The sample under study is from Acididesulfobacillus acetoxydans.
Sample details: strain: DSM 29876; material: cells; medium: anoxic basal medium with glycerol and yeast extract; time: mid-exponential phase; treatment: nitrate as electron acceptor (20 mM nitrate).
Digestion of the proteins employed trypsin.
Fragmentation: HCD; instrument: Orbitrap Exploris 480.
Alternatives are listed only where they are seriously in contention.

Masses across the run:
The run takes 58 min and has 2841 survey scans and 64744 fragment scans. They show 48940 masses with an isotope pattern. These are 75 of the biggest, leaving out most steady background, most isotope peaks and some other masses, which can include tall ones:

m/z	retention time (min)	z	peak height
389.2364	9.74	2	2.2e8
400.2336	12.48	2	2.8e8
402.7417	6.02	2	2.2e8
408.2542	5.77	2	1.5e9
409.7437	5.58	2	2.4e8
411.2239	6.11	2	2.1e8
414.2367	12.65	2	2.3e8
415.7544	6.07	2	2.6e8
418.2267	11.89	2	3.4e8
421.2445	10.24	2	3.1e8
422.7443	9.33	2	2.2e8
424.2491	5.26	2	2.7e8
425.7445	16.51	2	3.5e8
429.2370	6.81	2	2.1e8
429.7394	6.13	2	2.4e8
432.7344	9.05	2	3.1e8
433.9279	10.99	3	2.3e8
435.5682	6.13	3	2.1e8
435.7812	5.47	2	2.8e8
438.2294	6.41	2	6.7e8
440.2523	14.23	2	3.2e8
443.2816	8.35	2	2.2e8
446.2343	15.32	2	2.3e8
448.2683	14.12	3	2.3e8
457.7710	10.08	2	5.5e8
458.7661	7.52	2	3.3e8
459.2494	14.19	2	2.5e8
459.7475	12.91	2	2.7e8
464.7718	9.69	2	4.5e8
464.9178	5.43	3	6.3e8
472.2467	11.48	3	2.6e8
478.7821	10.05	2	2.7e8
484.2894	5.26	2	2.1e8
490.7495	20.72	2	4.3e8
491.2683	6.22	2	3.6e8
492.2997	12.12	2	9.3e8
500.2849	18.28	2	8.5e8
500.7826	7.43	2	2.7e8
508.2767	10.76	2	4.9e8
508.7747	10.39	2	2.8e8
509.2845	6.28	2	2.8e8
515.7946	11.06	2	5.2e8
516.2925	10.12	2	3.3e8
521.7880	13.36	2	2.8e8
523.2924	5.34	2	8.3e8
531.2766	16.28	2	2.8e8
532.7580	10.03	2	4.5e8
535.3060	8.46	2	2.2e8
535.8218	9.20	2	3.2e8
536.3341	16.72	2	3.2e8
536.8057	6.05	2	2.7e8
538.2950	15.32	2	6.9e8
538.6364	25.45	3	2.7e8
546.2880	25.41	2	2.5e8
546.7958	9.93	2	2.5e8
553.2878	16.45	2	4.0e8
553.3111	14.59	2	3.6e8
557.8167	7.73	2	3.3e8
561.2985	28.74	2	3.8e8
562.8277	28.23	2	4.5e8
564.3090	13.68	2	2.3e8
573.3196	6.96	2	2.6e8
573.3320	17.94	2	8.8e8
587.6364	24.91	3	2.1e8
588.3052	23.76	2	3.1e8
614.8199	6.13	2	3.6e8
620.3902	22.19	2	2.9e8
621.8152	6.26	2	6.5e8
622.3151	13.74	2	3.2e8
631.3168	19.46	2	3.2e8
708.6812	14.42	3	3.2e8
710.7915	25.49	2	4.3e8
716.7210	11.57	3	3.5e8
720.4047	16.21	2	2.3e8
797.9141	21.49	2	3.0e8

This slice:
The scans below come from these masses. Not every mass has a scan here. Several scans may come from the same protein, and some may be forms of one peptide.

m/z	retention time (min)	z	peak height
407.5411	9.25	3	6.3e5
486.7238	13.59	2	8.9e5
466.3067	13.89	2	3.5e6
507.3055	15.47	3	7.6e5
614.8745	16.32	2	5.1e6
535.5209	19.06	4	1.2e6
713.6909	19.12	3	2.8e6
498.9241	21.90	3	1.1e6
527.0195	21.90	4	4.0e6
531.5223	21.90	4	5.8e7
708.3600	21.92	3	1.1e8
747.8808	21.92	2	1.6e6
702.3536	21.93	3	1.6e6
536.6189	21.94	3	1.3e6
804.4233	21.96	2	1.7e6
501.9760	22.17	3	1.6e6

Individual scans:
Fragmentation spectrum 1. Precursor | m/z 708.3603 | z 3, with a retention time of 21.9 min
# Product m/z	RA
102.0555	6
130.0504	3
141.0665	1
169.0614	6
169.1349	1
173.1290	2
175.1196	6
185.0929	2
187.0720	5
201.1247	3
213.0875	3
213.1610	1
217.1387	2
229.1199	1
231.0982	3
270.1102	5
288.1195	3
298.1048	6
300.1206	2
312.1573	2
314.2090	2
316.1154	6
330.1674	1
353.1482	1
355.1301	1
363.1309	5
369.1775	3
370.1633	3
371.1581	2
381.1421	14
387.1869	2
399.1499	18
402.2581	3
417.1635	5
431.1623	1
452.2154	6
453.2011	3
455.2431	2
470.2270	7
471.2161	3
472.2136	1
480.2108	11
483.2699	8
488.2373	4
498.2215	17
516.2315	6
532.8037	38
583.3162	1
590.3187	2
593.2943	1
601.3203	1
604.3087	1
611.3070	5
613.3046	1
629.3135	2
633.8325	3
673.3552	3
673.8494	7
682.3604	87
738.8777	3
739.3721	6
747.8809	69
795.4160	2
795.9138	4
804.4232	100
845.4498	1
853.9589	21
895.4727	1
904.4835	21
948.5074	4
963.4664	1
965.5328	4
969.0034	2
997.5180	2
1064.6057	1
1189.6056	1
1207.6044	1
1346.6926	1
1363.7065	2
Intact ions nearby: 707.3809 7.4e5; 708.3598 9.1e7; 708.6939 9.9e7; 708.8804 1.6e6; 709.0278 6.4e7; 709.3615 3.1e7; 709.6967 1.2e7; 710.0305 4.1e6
Peak labels:
175.1196,y_1
402.2581,y_3
965.5328,y_8
483.2699,y_8(2+)
1064.6057,y_9
532.8037,y_9(2+)
590.3187,y_10(2+)
633.8325,y_11(2+)
1363.7065,y_12
682.3604,y_12(2+)
747.8809,y_13(2+)
804.4232,y_14(2+)
853.9589,y_15(2+)
904.4835,y_16(2+)
969.0034,y_17(2+)
997.5180,y_18(2+)
187.0720,b_2
316.1154,b_3
417.1635,b_4
516.2315,b_5
629.3135,b_6
948.5074,y_8-17
1346.6926,y_12-17
673.3552,y_12-18(2+)
673.8494,y_12-17(2+)
738.8777,y_13-18(2+)
739.3721,y_13-17(2+)
795.4160,y_14-18(2+)
795.9138,y_14-17(2+)
845.4498,y_15-17(2+)
895.4727,y_16-18(2+)
169.0614,b_2-18
298.1048,b_3-18
399.1499,b_4-18
498.2215,b_5-18
611.3070,b_6-18
102.0555,a_1
288.1195,a_3
488.2373,a_5
601.3203,a_6
173.1290,int TV-28
185.0929,int PS
201.1247,int TV
213.0875,int ET-18
213.1610,int VI
231.0982,int ET
300.1206,int PSD
312.1573,int DVP
314.2090,int TVI
330.1674,int ETV
387.1869,int GETV
431.1623,int MPSD
Interpretation: EGETVIMPSDVPHSLEARR, probability 99%

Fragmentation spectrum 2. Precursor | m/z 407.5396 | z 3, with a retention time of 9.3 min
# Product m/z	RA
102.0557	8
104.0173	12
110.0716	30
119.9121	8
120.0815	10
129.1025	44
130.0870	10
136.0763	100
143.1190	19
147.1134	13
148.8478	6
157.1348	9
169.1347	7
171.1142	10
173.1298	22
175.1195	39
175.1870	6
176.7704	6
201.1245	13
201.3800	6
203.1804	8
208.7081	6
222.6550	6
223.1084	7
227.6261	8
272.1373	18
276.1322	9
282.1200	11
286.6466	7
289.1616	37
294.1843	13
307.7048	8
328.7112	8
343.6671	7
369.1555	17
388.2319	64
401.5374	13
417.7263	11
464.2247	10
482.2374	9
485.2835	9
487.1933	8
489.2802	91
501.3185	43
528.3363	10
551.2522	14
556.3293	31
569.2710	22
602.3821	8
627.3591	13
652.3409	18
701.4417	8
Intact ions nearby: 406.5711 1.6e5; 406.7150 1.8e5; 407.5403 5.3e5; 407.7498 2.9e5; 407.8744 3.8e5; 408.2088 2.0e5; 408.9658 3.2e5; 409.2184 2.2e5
Peak labels:
175.1195,y_1
289.1616,y_2
388.2319,y_3
489.2802,y_4
652.3409,y_5
282.1200,b_3
369.1555,b_4
482.2374,b_5
569.2710,b_6
272.1373,y_2-17
417.7263,y_7-18(2+)
464.2247,b_5-18
551.2522,b_6-18
276.1322,b_6-18(2+)
401.5374,precursor-18(3+)
173.1298,int SI-28
201.1245,int SI
110.0716,imm H
136.0763,imm Y
Interpretation: SGHSISYTVNR, probability 99%

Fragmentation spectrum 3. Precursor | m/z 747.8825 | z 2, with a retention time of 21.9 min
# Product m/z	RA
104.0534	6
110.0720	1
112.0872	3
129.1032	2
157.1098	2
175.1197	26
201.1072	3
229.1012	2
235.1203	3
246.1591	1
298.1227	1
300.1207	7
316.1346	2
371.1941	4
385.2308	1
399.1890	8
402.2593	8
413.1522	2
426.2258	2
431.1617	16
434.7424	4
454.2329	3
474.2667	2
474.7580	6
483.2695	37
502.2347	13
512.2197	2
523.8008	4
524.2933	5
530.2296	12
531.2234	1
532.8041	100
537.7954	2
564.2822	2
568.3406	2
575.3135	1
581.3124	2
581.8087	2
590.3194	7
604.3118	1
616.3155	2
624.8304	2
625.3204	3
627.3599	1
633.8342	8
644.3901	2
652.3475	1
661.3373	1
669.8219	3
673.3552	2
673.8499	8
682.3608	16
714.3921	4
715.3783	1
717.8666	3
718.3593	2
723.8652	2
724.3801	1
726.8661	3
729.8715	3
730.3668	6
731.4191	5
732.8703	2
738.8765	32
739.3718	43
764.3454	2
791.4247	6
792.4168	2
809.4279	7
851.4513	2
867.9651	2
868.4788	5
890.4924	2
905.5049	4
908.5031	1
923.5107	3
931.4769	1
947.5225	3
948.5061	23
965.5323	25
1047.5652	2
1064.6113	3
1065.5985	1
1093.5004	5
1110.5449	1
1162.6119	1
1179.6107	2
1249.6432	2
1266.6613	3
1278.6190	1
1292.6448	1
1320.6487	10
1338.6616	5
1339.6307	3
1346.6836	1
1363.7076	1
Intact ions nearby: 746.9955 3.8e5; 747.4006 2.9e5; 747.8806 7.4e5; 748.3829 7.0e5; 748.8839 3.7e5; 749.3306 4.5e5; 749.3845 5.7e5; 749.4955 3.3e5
Relative to scan 1, the neutral mass is about 628.31 Da lighter. The two peak together, so the shorter may have broken off the longer in the ion source. Recurring here: scan 1's y_8, y_8(2+), y_9, y_9(2+), y_10(2+), y_11(2+), y_12 and y_12(2+).
Peak labels:
175.1197,y_1
402.2593,y_3
644.3901,y_5
731.4191,y_6
868.4788,y_7
434.7424,y_7(2+)
965.5323,y_8
483.2695,y_8(2+)
1064.6113,y_9
532.8041,y_9(2+)
590.3194,y_10(2+)
1266.6613,y_11
633.8342,y_11(2+)
1363.7076,y_12
682.3608,y_12(2+)
229.1012,b_2
316.1346,b_3
431.1617,b_4
530.2296,b_5
764.3454,b_7
1093.5004,b_10
1320.6487,b_12
157.1098,y_1-18
385.2308,y_3-17
627.3599,y_5-17
714.3921,y_6-17
851.4513,y_7-17
426.2258,y_7-17(2+)
947.5225,y_8-18
948.5061,y_8-17
474.2667,y_8-18(2+)
474.7580,y_8-17(2+)
1047.5652,y_9-17
523.8008,y_9-18(2+)
524.2933,y_9-17(2+)
1162.6119,y_10-17
581.3124,y_10-18(2+)
581.8087,y_10-17(2+)
1249.6432,y_11-17
624.8304,y_11-18(2+)
625.3204,y_11-17(2+)
1346.6836,y_12-17
673.3552,y_12-18(2+)
673.8499,y_12-17(2+)
298.1227,b_3-18
413.1522,b_4-18
512.2197,b_5-18
201.1072,a_2
502.2347,a_5
1292.6448,a_12
738.8765,precursor-18(2+)
739.3718,precursor-17(2+)
235.1203,int PH
300.1207,int PSD
399.1890,int PSDV
564.2822,int PHSLE
104.0534,imm M
110.0720,imm H
112.0872,imm R-17
Interpretation: MPSDVPHSLEARR, probability 99%

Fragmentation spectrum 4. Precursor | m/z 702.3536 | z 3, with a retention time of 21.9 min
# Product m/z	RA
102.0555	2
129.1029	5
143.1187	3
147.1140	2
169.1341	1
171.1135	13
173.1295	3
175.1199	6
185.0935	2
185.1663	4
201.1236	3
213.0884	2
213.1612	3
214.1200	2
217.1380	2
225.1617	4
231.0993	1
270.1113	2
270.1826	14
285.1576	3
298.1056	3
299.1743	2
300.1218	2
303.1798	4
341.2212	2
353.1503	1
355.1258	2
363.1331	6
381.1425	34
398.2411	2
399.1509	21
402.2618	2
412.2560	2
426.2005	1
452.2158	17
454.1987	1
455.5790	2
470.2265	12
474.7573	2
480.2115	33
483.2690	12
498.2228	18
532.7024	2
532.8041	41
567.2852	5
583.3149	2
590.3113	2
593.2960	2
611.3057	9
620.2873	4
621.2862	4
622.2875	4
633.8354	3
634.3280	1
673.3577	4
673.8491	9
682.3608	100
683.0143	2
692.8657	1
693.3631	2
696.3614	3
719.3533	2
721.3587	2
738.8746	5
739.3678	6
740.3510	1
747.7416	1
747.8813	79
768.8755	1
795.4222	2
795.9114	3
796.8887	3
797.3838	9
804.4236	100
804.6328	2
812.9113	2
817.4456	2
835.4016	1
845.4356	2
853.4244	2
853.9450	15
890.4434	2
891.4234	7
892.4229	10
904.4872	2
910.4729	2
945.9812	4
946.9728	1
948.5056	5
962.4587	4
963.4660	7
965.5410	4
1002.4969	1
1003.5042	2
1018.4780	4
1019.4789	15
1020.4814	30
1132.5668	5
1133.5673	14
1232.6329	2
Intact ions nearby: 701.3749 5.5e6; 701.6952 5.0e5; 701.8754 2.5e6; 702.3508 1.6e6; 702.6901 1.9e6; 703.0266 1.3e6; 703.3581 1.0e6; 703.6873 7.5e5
Relative to scan 1, the neutral mass is about 18.02 Da lighter. The peaks in common include scan 1's y_8(2+), y_9(2+), y_10(2+), y_11(2+), y_12(2+), y_13(2+), y_14(2+) and y_16(2+). Shifted by that mass: that scan's b_4 to 399.1509, b_5 to 498.2228, b_6 to 611.3057.
Peak labels:
175.1199,y_1
402.2618,y_3
965.5410,y_8
483.2690,y_8(2+)
532.8041,y_9(2+)
590.3113,y_10(2+)
633.8354,y_11(2+)
682.3608,y_12(2+)
747.8813,y_13(2+)
804.4236,y_14(2+)
904.4872,y_16(2+)
298.1056,b_3
399.1509,b_4
498.2228,b_5
611.3057,b_6
948.5056,y_8-17
474.7573,y_8-17(2+)
673.3577,y_12-18(2+)
673.8491,y_12-17(2+)
738.8746,y_13-18(2+)
739.3678,y_13-17(2+)
795.4222,y_14-18(2+)
795.9114,y_14-17(2+)
845.4356,y_15-17(2+)
381.1425,b_4-18
480.2115,b_5-18
593.2960,b_6-18
270.1113,a_3
470.2265,a_5
583.3149,a_6
696.3614,precursor-18(3+)
173.1295,int TV-28
185.0935,int PS
185.1663,int VI-28
201.1236,int TV
213.0884,int ET-18
213.1612,int VI
231.0993,int ET
300.1218,int PSD
102.0555,imm E
Interpretation: [Glu->pyro-Glu]-EGETVIMPSDVPHSLEARR, probability 70%

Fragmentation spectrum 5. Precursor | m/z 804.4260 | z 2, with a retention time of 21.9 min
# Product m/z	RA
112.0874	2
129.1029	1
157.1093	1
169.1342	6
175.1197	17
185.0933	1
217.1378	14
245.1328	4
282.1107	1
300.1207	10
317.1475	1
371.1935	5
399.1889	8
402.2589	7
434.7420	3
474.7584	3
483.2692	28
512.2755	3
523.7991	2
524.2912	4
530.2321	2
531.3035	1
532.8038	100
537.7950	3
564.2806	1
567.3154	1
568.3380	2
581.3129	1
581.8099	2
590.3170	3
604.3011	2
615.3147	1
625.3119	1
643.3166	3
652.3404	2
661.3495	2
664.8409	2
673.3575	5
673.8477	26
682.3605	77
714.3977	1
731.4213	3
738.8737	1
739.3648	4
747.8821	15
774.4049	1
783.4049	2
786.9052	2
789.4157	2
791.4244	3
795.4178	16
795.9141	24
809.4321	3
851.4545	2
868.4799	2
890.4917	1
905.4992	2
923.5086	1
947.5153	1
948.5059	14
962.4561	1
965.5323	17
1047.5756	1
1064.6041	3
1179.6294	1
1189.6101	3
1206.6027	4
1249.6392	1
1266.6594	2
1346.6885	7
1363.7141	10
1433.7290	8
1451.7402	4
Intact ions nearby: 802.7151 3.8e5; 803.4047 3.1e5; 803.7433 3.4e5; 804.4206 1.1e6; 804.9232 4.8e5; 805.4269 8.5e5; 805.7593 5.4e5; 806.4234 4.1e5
Relative to scan 3, this peptide measures about 113.09 Da heavier. The peaks in common include scan 3's y_8, y_8(2+), y_9, y_9(2+), y_10(2+), y_11, y_12 and y_12(2+). Moved by the same mass: that scan's b_5 to 643.3166 (b_6 here), b_12 to 1433.7290 (b_13 here).
Peak labels:
175.1197,y_1
402.2589,y_3
531.3035,y_4
731.4213,y_6
868.4799,y_7
434.7420,y_7(2+)
965.5323,y_8
483.2692,y_8(2+)
1064.6041,y_9
532.8038,y_9(2+)
1179.6294,y_10
590.3170,y_10(2+)
1266.6594,y_11
1363.7141,y_12
682.3605,y_12(2+)
747.8821,y_13(2+)
245.1328,b_2
643.3166,b_6
1433.7290,b_13
157.1093,y_1-18
714.3977,y_6-17
851.4545,y_7-17
947.5153,y_8-18
948.5059,y_8-17
474.7584,y_8-17(2+)
1047.5756,y_9-17
523.7991,y_9-18(2+)
524.2912,y_9-17(2+)
581.3129,y_10-18(2+)
581.8099,y_10-17(2+)
1249.6392,y_11-17
1346.6885,y_12-17
673.3575,y_12-18(2+)
673.8477,y_12-17(2+)
738.8737,y_13-18(2+)
739.3648,y_13-17(2+)
217.1378,a_2
795.4178,precursor-18(2+)
795.9141,precursor-17(2+)
185.0933,int PS
282.1107,int PSD-18
300.1207,int PSD
399.1889,int PSDV
564.2806,int PHSLE
112.0874,imm R-17
Interpretation: IMPSDVPHSLEARR, probability 99%

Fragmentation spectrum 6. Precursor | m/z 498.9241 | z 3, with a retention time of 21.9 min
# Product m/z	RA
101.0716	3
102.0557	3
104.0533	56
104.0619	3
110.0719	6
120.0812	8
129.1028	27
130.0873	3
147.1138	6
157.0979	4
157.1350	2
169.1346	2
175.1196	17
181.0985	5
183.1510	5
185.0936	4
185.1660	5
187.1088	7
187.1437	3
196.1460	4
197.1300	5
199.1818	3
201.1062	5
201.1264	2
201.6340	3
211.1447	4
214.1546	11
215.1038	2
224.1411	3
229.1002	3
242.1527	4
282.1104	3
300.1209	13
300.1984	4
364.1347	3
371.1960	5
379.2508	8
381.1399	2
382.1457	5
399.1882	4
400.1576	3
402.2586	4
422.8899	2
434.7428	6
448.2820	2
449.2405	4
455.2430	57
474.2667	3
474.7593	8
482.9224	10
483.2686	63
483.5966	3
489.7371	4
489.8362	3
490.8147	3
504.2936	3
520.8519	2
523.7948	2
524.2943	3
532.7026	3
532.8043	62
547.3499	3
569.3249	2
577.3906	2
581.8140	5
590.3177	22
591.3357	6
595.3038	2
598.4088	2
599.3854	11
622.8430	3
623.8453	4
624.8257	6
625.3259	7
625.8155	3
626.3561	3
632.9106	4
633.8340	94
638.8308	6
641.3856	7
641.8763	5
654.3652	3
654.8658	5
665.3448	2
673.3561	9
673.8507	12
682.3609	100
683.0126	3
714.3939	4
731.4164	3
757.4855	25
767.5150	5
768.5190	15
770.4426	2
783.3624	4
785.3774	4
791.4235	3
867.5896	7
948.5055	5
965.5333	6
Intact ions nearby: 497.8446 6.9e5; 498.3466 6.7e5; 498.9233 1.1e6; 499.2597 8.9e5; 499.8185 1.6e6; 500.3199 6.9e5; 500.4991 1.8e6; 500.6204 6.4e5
Same neutral mass as scan 3, in a different charge state and at about the same time. Recurring here: that scan's y_6, y_7(2+), y_8, y_8(2+), y_9(2+), y_10(2+), y_11(2+) and y_12(2+).
Peak labels:
175.1196,y_1
402.2586,y_3
201.6340,y_3(2+)
731.4164,y_6
434.7428,y_7(2+)
965.5333,y_8
483.2686,y_8(2+)
532.8043,y_9(2+)
590.3177,y_10(2+)
633.8340,y_11(2+)
422.8899,y_11(3+)
682.3609,y_12(2+)
455.2430,y_12(3+)
229.1002,b_2
714.3939,y_6-17
948.5055,y_8-17
474.2667,y_8-18(2+)
474.7593,y_8-17(2+)
523.7948,y_9-18(2+)
524.2943,y_9-17(2+)
624.8257,y_11-18(2+)
625.3259,y_11-17(2+)
673.3561,y_12-18(2+)
673.8507,y_12-17(2+)
201.1062,a_2
157.0979,int PS-28
169.1346,int VP-28
185.0936,int PS
187.1088,int DV-28
197.1300,int VP
215.1038,int DV
282.1104,int PSD-18
300.1209,int PSD
399.1882,int PSDV
102.0557,imm E
104.0533,imm M
110.0719,imm H
Interpretation: MPSDVPHSLEARR, probability 99%

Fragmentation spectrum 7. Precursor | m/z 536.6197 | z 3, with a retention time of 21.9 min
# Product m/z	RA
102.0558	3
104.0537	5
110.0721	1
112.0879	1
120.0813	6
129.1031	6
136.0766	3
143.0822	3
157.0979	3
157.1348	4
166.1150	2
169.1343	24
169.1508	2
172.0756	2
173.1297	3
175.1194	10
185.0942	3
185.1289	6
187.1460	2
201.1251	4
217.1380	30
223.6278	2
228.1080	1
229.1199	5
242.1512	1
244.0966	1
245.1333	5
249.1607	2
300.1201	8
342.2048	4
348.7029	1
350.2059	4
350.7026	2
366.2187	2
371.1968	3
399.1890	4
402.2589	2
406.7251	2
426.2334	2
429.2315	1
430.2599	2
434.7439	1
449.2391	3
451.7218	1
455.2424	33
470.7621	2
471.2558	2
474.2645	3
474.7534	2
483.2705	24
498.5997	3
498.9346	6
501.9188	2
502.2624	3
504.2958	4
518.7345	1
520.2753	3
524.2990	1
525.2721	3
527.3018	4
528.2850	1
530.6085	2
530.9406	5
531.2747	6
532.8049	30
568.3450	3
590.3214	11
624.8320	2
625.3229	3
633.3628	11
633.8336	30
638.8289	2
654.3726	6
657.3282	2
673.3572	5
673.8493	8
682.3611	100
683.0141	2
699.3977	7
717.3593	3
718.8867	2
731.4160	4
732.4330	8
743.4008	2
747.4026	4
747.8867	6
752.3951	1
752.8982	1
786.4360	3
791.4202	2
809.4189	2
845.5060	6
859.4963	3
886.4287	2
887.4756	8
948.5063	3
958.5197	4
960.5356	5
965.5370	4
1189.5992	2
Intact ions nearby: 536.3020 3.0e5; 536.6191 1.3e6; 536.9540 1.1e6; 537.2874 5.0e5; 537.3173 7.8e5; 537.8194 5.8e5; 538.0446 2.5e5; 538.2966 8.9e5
Same neutral mass as scan 5, in a different charge state and at about the same time. Shared peaks include that scan's y_6, y_7(2+), y_8, y_8(2+), y_9(2+), y_10(2+), y_12(2+) and y_13(2+).
Peak labels:
175.1194,y_1
166.1150,y_2(2+)
402.2589,y_3
731.4160,y_6
366.2187,y_6(2+)
434.7439,y_7(2+)
965.5370,y_8
483.2705,y_8(2+)
532.8049,y_9(2+)
590.3214,y_10(2+)
633.8336,y_11(2+)
682.3611,y_12(2+)
455.2424,y_12(3+)
747.8867,y_13(2+)
245.1333,b_2
717.3593,b_13(2+)
426.2334,y_7-17(2+)
948.5063,y_8-17
474.2645,y_8-18(2+)
474.7534,y_8-17(2+)
524.2990,y_9-17(2+)
624.8320,y_11-18(2+)
625.3229,y_11-17(2+)
673.3572,y_12-18(2+)
673.8493,y_12-17(2+)
217.1380,a_2
530.6085,precursor-18(3+)
530.9406,precursor-17(3+)
157.0979,int PS-28
173.1297,int SL-28
185.0942,int PS
201.1251,int SL
300.1201,int PSD
399.1890,int PSDV
102.0558,imm E
104.0537,imm M
110.0721,imm H
112.0879,imm R-17
531.2747,precursor-17(3+) isotope
Interpretation: IMPSDVPHSLEARR, probability 99%

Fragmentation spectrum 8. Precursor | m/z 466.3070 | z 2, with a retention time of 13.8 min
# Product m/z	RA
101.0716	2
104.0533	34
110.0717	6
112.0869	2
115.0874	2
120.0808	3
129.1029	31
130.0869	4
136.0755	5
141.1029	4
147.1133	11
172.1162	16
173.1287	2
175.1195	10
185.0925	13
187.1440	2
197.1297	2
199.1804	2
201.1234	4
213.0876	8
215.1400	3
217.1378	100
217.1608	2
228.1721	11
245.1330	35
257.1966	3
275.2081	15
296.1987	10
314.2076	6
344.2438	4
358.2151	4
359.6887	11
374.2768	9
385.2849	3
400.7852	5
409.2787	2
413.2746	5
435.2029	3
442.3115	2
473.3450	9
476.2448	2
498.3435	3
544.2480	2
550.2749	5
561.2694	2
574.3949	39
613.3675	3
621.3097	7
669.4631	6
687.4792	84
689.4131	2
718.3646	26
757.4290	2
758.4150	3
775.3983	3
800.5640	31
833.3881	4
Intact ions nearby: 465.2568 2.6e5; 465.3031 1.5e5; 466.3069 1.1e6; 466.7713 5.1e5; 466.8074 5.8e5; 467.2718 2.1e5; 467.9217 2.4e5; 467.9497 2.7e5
Peak labels:
147.1133,y_1
275.2081,y_2
374.2768,y_3
473.3450,y_4
574.3949,y_5
687.4792,y_6
344.2438,y_6(2+)
800.5640,y_7
400.7852,y_7(2+)
245.1330,b_2
358.2151,b_3
129.1029,y_1-18
130.0869,y_1-17
257.1966,y_2-18
669.4631,y_6-18
217.1378,a_2
173.1287,int TV-28
187.1440,int LT-28
197.1297,int LT-18
201.1234,int TV
215.1400,int LT
228.1721,int VK
296.1987,int LTV-18
314.2076,int LTV
413.2746,int LTVV
104.0533,imm M
Interpretation: MLLTVVKK, probability 99%

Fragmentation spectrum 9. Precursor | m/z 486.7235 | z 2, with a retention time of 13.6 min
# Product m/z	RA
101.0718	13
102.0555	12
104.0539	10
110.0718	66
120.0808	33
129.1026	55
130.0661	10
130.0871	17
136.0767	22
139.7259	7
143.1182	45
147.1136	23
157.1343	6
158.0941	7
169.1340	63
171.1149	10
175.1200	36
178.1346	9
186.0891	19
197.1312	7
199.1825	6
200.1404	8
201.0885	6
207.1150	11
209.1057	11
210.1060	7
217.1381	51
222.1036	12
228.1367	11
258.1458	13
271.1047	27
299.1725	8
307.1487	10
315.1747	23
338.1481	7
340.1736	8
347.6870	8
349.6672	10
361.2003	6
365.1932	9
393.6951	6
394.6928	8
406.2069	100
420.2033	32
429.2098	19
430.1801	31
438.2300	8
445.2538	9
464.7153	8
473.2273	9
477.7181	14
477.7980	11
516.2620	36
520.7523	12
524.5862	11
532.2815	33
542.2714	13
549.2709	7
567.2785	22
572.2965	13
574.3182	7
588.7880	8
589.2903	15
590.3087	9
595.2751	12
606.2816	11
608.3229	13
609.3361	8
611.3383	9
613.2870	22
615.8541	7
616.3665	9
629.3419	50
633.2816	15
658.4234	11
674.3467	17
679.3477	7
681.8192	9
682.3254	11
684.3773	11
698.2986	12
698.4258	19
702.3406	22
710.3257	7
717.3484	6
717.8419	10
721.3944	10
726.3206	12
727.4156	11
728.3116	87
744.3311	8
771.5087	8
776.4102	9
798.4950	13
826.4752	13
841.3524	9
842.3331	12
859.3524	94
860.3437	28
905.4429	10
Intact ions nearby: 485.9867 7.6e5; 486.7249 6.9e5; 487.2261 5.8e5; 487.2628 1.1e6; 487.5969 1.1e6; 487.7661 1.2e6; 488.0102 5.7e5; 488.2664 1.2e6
Peak labels:
271.1047,y_2
613.2870,y_4
307.1487,y_4(2+)
728.3116,y_5
859.3524,y_6
430.1801,y_6(2+)
516.2620,b_4
702.3406,b_5
420.2033,b_6(2+)
595.2751,y_4-18
842.3331,y_6-17
217.1381,a_2
674.3467,a_5
477.7181,precursor-18(2+)
104.0539,imm M
110.0718,imm H
Interpretation: LMDRWHD, probability 99%
Looks chimeric with: ANLQKEFPSGNVR/3 at m/z 487.26, with y_1 175.1200, b_2 186.0891, b_3 299.1725, y_4 445.2538, y_5 532.2815, y_6 629.3419, y_7 776.4102, y_8 905.4429

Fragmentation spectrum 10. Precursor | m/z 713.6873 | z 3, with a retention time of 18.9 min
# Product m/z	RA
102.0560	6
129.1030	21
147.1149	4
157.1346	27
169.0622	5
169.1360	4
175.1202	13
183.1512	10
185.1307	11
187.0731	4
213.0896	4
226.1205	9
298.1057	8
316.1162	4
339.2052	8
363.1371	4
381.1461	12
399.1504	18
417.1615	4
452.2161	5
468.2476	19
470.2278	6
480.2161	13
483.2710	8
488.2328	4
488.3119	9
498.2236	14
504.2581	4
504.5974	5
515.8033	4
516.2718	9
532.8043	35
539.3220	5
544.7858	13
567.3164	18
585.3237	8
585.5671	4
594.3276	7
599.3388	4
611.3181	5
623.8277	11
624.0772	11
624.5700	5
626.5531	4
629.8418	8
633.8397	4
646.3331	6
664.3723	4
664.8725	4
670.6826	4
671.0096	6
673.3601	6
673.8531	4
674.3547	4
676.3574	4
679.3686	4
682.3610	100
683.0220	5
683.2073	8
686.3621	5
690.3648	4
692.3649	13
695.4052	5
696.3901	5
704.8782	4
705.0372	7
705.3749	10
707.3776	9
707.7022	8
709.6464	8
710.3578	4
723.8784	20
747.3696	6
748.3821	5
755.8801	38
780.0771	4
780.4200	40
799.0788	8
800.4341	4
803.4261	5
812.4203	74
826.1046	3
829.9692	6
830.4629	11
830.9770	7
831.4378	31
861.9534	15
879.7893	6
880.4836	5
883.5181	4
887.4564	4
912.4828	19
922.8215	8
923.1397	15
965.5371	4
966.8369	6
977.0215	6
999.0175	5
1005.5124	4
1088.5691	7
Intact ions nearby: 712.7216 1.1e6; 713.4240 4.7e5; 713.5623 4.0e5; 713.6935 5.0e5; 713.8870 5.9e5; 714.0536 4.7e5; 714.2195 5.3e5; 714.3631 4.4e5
Against scan 1, this peptide measures about 15.98 Da heavier. Shared peaks include scan 1's b_3, b_4, y_1, y_8, y_8(2+), y_9(2+), y_11(2+) and y_12(2+). Moved by the same mass, divided by the ion's charge: that scan's y_13(2+) to 755.8801, y_14(2+) to 812.4203, y_15(2+) to 861.9534, y_16(2+) to 912.4828, y_18(2+) to 1005.5124.
Peak labels:
175.1202,y_1
965.5371,y_8
483.2710,y_8(2+)
532.8043,y_9(2+)
633.8397,y_11(2+)
682.3610,y_12(2+)
755.8801,y_13(2+)
812.4203,y_14(2+)
861.9534,y_15(2+)
912.4828,y_16(2+)
1005.5124,y_18(2+)
670.6826,y_18(3+)
187.0731,b_2
316.1162,b_3
417.1615,b_4
673.3601,y_12-18(2+)
673.8531,y_12-17(2+)
723.8784,y_13-64(2+)
747.3696,y_13-17(2+)
780.4200,y_14-64(2+)
803.4261,y_14-18(2+)
880.4836,y_16-64(2+)
169.0622,b_2-18
298.1057,b_3-18
399.1504,b_4-18
498.2236,b_5-18
102.0560,a_1
692.3649,precursor-64(3+)
674.3547,y_12-17(2+) isotope
Interpretation: EGETVIM[Oxidation]PSDVPHSLEARR, probability 90%

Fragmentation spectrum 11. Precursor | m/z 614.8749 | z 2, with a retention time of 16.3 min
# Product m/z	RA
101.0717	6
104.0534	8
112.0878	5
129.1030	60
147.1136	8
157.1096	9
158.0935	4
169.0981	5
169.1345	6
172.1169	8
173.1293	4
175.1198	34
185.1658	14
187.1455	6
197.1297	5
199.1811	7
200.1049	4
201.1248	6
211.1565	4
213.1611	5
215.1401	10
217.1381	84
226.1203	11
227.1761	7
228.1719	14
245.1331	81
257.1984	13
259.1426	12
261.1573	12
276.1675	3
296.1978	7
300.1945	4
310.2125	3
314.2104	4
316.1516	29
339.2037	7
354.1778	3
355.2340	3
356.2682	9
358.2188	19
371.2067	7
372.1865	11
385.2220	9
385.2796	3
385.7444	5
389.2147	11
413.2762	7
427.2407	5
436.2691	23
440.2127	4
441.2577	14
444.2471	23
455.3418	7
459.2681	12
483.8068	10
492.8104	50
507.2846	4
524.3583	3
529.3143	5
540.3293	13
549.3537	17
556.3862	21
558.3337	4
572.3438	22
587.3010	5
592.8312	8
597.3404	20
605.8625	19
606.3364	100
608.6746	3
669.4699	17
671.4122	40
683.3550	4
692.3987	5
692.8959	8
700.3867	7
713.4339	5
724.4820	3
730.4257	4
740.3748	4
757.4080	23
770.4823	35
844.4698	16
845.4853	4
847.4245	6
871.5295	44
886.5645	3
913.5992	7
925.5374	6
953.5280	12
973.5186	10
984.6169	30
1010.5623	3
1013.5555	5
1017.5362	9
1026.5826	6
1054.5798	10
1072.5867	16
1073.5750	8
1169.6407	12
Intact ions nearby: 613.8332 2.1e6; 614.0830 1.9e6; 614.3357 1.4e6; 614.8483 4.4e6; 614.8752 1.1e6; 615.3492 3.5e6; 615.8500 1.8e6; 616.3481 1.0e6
Relative to scan 8, this peptide measures about 297.14 Da heavier. The peaks in common include that scan's b_2 and b_3. Moved by the same mass: that scan's y_1 to 444.2471 (y_4 here), y_2 to 572.3438 (y_5 here), y_3 to 671.4122 (y_6 here), y_4 to 770.4823 (y_7 here), y_5 to 871.5295 (y_8 here).
Peak labels:
316.1516,y_3
444.2471,y_4
572.3438,y_5
671.4122,y_6
770.4823,y_7
385.7444,y_7(2+)
871.5295,y_8
436.2691,y_8(2+)
984.6169,y_9
492.8104,y_9(2+)
549.3537,y_10(2+)
245.1331,b_2
358.2188,b_3
459.2681,b_4
558.3337,b_5
913.5992,b_8
483.8068,y_9-18(2+)
441.2577,b_4-18
540.3293,b_5-18
217.1381,a_2
605.8625,precursor-18(2+)
169.0981,int PA
173.1293,int TV-28
187.1455,int LT-28
197.1297,int LT-18
199.1811,int LL-28
201.1248,int TV
215.1401,int LT
227.1761,int LL
228.1719,int VK
257.1984,int KK
296.1978,int LTV-18
300.1945,int TVV
314.2104,int LTV
356.2682,int VKK
413.2762,int LTVV
104.0534,imm M
Interpretation: MLLTVVKKPAE, probability 99%
Looks chimeric with: RVEMALGPVTR/2 at m/z 614.85, with y_1 175.1198, y_2 276.1675, b_3 385.2220, y_5 529.3143, b_5 587.3010, b_6 700.3867, y_7 713.4339, b_7 757.4080, b_9 953.5280, y_9 973.5186, b_10 1054.5798, y_10 1072.5867

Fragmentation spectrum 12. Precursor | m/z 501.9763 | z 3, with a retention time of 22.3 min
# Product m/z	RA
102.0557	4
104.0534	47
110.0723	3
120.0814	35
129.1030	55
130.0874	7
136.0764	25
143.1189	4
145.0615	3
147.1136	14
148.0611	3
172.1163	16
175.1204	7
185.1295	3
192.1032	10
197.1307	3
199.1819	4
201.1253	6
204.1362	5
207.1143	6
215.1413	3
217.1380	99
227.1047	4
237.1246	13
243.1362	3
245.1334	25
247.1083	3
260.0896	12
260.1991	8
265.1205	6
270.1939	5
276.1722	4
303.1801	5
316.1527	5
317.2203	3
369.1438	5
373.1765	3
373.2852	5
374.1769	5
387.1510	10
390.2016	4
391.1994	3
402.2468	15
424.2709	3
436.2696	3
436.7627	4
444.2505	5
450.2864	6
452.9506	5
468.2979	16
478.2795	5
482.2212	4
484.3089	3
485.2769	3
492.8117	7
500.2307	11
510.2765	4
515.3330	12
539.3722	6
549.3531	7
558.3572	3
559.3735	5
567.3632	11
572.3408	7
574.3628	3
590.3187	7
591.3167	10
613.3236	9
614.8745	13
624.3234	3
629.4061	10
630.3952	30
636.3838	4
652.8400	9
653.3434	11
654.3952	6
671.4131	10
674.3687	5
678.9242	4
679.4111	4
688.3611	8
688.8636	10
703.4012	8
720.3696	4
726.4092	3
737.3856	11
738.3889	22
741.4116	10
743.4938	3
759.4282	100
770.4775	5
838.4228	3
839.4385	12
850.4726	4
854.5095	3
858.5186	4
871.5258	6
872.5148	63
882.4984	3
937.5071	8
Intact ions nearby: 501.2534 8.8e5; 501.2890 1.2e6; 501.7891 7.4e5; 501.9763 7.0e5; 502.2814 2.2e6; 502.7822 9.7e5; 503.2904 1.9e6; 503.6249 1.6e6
Compared with scan 11, the neutral mass is about 275.17 Da heavier. The peaks in common include that scan's y_4, y_5, y_6, y_7, y_8, y_8(2+), y_9(2+) and y_10(2+).
Peak labels:
148.0611,y_1
316.1527,y_3
444.2505,y_4
572.3408,y_5
671.4131,y_6
770.4775,y_7
871.5258,y_8
436.2696,y_8(2+)
492.8117,y_9(2+)
549.3531,y_10(2+)
614.8745,y_11(2+)
452.9506,y_12(3+)
276.1722,b_2
678.9242,b_12(2+)
854.5095,y_8-17
102.0557,imm E
104.0534,imm M
120.0814,imm F
Interpretation: FKMLLTVVKKPAE, probability 99%
Looks chimeric with: RLPTVSFEDKLAK/3 at m/z 501.96, with y_1 147.1136, b_2 270.1939, b_4 468.2979, b_5 567.3632, y_5 574.3628, b_6 654.3952, y_6 703.4012, y_7 850.4726, y_8 937.5071

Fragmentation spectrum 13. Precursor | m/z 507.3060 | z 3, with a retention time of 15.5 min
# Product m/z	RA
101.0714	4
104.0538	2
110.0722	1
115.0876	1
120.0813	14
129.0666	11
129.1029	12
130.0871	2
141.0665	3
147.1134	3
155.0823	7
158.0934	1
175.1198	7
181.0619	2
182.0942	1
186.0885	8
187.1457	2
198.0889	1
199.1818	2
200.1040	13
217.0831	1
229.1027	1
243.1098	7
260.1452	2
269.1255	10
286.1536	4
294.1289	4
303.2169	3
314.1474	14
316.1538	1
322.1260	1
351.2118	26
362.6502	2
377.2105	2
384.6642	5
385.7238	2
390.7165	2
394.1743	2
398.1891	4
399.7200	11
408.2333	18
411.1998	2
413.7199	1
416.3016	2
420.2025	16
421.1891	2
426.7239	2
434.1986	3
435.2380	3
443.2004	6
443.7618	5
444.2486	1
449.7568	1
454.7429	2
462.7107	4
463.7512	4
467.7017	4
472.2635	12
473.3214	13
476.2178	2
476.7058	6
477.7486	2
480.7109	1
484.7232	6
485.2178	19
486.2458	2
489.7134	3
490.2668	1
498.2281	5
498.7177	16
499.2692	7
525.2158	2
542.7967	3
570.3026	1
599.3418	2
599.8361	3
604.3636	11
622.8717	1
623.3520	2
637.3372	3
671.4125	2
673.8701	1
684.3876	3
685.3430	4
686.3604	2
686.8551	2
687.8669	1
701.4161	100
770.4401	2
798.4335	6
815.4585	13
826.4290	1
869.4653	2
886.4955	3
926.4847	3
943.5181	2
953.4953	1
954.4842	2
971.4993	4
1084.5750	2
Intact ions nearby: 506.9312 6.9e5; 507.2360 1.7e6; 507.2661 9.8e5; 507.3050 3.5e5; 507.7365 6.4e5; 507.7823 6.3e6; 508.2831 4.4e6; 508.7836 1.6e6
Relative to scan 12, the neutral mass is about 15.99 Da heavier. Recurring here: scan 12's y_3, y_4 and y_6. Moved by the same mass, divided by the ion's charge: scan 12's y_11(2+) to 622.8717.
Peak labels:
316.1538,y_3
444.2486,y_4
671.4125,y_6
622.8717,y_11(2+)
104.0538,imm M
120.0813,imm F
Interpretation: FKM[Oxidation]LLTVVKKPAE, probability 90%

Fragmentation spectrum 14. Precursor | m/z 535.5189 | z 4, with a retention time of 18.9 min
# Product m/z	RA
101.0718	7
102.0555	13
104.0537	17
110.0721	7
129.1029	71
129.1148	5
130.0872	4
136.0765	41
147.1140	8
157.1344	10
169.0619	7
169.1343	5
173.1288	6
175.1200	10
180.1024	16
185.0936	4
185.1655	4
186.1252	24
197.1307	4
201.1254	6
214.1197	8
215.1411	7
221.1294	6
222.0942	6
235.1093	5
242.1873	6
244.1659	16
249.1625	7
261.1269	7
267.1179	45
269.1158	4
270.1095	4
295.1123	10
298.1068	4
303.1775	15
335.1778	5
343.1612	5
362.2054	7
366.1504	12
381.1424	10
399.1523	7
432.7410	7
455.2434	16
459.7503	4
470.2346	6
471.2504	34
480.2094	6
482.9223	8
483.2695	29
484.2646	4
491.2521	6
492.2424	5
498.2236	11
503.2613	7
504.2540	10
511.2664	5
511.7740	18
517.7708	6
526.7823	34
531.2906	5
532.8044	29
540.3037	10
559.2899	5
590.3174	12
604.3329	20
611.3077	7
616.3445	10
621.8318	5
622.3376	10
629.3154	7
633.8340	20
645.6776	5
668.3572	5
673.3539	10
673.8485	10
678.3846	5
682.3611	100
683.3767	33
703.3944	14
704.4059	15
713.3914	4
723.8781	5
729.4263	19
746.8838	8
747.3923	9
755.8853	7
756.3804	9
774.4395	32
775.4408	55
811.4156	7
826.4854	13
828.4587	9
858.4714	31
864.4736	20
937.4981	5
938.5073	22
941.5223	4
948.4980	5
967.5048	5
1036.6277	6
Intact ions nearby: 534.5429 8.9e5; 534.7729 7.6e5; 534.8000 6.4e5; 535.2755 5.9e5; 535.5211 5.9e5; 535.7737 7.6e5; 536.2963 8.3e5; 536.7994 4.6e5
The same neutral mass as scan 10, in a different charge state and at about the same time. The peaks in common include scan 10's y_1, y_8(2+), y_9(2+), y_11(2+), y_12(2+) and y_13(2+).
Peak labels:
175.1200,y_1
483.2695,y_8(2+)
532.8044,y_9(2+)
590.3174,y_10(2+)
633.8340,y_11(2+)
682.3611,y_12(2+)
455.2434,y_12(3+)
755.8853,y_13(2+)
504.2540,y_13(3+)
503.2613,y_18(4+)
629.3154,b_6
948.4980,y_8-17
673.3539,y_12-18(2+)
673.8485,y_12-17(2+)
723.8781,y_13-64(2+)
169.0619,b_2-18
298.1068,b_3-18
399.1523,b_4-18
498.2236,b_5-18
611.3077,b_6-18
102.0555,a_1
104.0537,imm M
110.0721,imm H
129.1148,imm R
756.3804,y_13(2+) isotope
Interpretation: EGETVIM[Oxidation]PSDVPHSLEARR, probability 90%
Looks chimeric with: MYAVIETGGK/2 at m/z 534.77, with y_1 147.1140, b_2 295.1123, y_4 362.2054, b_3 366.1504, y_5 491.2521, y_6 604.3329, y_8 774.4395, y_9 937.4981

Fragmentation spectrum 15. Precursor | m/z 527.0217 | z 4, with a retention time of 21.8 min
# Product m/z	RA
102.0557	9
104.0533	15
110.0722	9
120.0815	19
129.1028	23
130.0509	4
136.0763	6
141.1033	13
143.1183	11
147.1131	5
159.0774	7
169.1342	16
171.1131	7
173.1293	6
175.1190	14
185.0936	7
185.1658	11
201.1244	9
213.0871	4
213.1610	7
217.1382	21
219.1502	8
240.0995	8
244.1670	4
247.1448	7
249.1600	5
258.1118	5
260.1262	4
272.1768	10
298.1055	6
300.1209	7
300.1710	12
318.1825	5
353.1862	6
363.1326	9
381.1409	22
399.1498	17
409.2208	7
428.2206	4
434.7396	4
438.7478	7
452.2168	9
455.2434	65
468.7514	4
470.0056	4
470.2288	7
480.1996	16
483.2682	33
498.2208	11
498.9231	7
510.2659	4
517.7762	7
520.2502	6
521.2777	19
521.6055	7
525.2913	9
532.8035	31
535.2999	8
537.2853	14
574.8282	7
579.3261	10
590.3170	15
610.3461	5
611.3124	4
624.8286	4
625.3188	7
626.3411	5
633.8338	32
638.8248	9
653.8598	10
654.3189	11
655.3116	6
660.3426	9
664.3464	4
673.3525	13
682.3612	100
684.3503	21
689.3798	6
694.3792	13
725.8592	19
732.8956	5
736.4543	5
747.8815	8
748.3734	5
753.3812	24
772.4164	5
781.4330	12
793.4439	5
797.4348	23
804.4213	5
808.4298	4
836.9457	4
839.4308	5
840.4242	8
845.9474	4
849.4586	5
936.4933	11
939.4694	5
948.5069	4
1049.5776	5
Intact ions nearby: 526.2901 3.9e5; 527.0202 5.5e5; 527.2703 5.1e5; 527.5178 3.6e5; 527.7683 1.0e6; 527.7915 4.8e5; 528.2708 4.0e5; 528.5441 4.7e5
Peak labels:
175.1190,y_1
434.7396,y_7(2+)
483.2682,y_8(2+)
532.8035,y_9(2+)
590.3170,y_10(2+)
633.8338,y_11(2+)
682.3612,y_12(2+)
455.2434,y_12(3+)
747.8815,y_13(2+)
498.9231,y_13(3+)
804.4213,y_14(2+)
399.1498,b_4
498.2208,b_5
611.3124,b_6
948.5069,y_8-17
624.8286,y_11-18(2+)
625.3188,y_11-17(2+)
673.3525,y_12-18(2+)
298.1055,b_3-18
381.1409,b_4-18
102.0557,a_1
159.0774,a_2
470.2288,a_5
173.1293,int SL-28
185.0936,int PS
185.1658,int VI-28
201.1244,int SL
213.0871,int ET[Dehydrated]
213.1610,int VI
300.1209,int PSD
104.0533,imm M
110.0722,imm H
Interpretation: EGET[Dehydrated]VIMPSDVPHSLEARR, probability 40%; alternatively EGE[Dehydrated]TVIMPSDVPHSLEARR, probability 25%; alternatively E[Dehydrated]GETVIMPSDVPHSLEARR, probability 20%

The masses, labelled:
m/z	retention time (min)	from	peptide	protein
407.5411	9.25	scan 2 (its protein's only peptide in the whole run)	SGHSISYTVNR	Formate dehydrogenase subunit alpha (A0A8S0WPV3) (rests on one peptide)
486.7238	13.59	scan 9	LMDRWHD	nadK
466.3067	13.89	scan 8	MLLTVVKK	Cupin domain protein (A0A8S0W3G4)
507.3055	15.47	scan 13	FKM[Oxidation]LLTVVKKPAE	Cupin domain protein (A0A8S0W3G4)
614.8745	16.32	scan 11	MLLTVVKKPAE	Cupin domain protein (A0A8S0W3G4)
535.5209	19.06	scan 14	EGETVIM[Oxidation]PSDVPHSLEARR	Cupin domain protein (A0A8S0W3G4)
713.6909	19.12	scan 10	EGETVIM[Oxidation]PSDVPHSLEARR	Cupin domain protein (A0A8S0W3G4)
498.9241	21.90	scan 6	MPSDVPHSLEARR	Cupin domain protein (A0A8S0W3G4)
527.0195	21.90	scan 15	EGET[Dehydrated]VIMPSDVPHSLEARR (site uncertain)	Cupin domain protein (A0A8S0W3G4)
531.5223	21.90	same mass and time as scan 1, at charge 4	EGETVIMPSDVPHSLEARR	Cupin domain protein (A0A8S0W3G4)
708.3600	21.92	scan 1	EGETVIMPSDVPHSLEARR	Cupin domain protein (A0A8S0W3G4)
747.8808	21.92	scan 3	MPSDVPHSLEARR	Cupin domain protein (A0A8S0W3G4)
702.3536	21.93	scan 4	[Glu->pyro-Glu]-EGETVIMPSDVPHSLEARR (uncertain)	Cupin domain protein (A0A8S0W3G4), if the peptide is right
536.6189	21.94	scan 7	IMPSDVPHSLEARR	Cupin domain protein (A0A8S0W3G4)
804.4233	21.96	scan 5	IMPSDVPHSLEARR	Cupin domain protein (A0A8S0W3G4)
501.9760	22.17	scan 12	FKMLLTVVKKPAE	Cupin domain protein (A0A8S0W3G4)

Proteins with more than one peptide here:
- Scans 1, 3, 5, 6, 7, 8, 10, 11, 12, 13, 14 and 15: 6 peptides of Cupin domain protein (DEACI_0772, A0A8S0W3G4). These scans cover residues 82-100 and 102-114 of its 114 residues. Scan 4 may belong here too.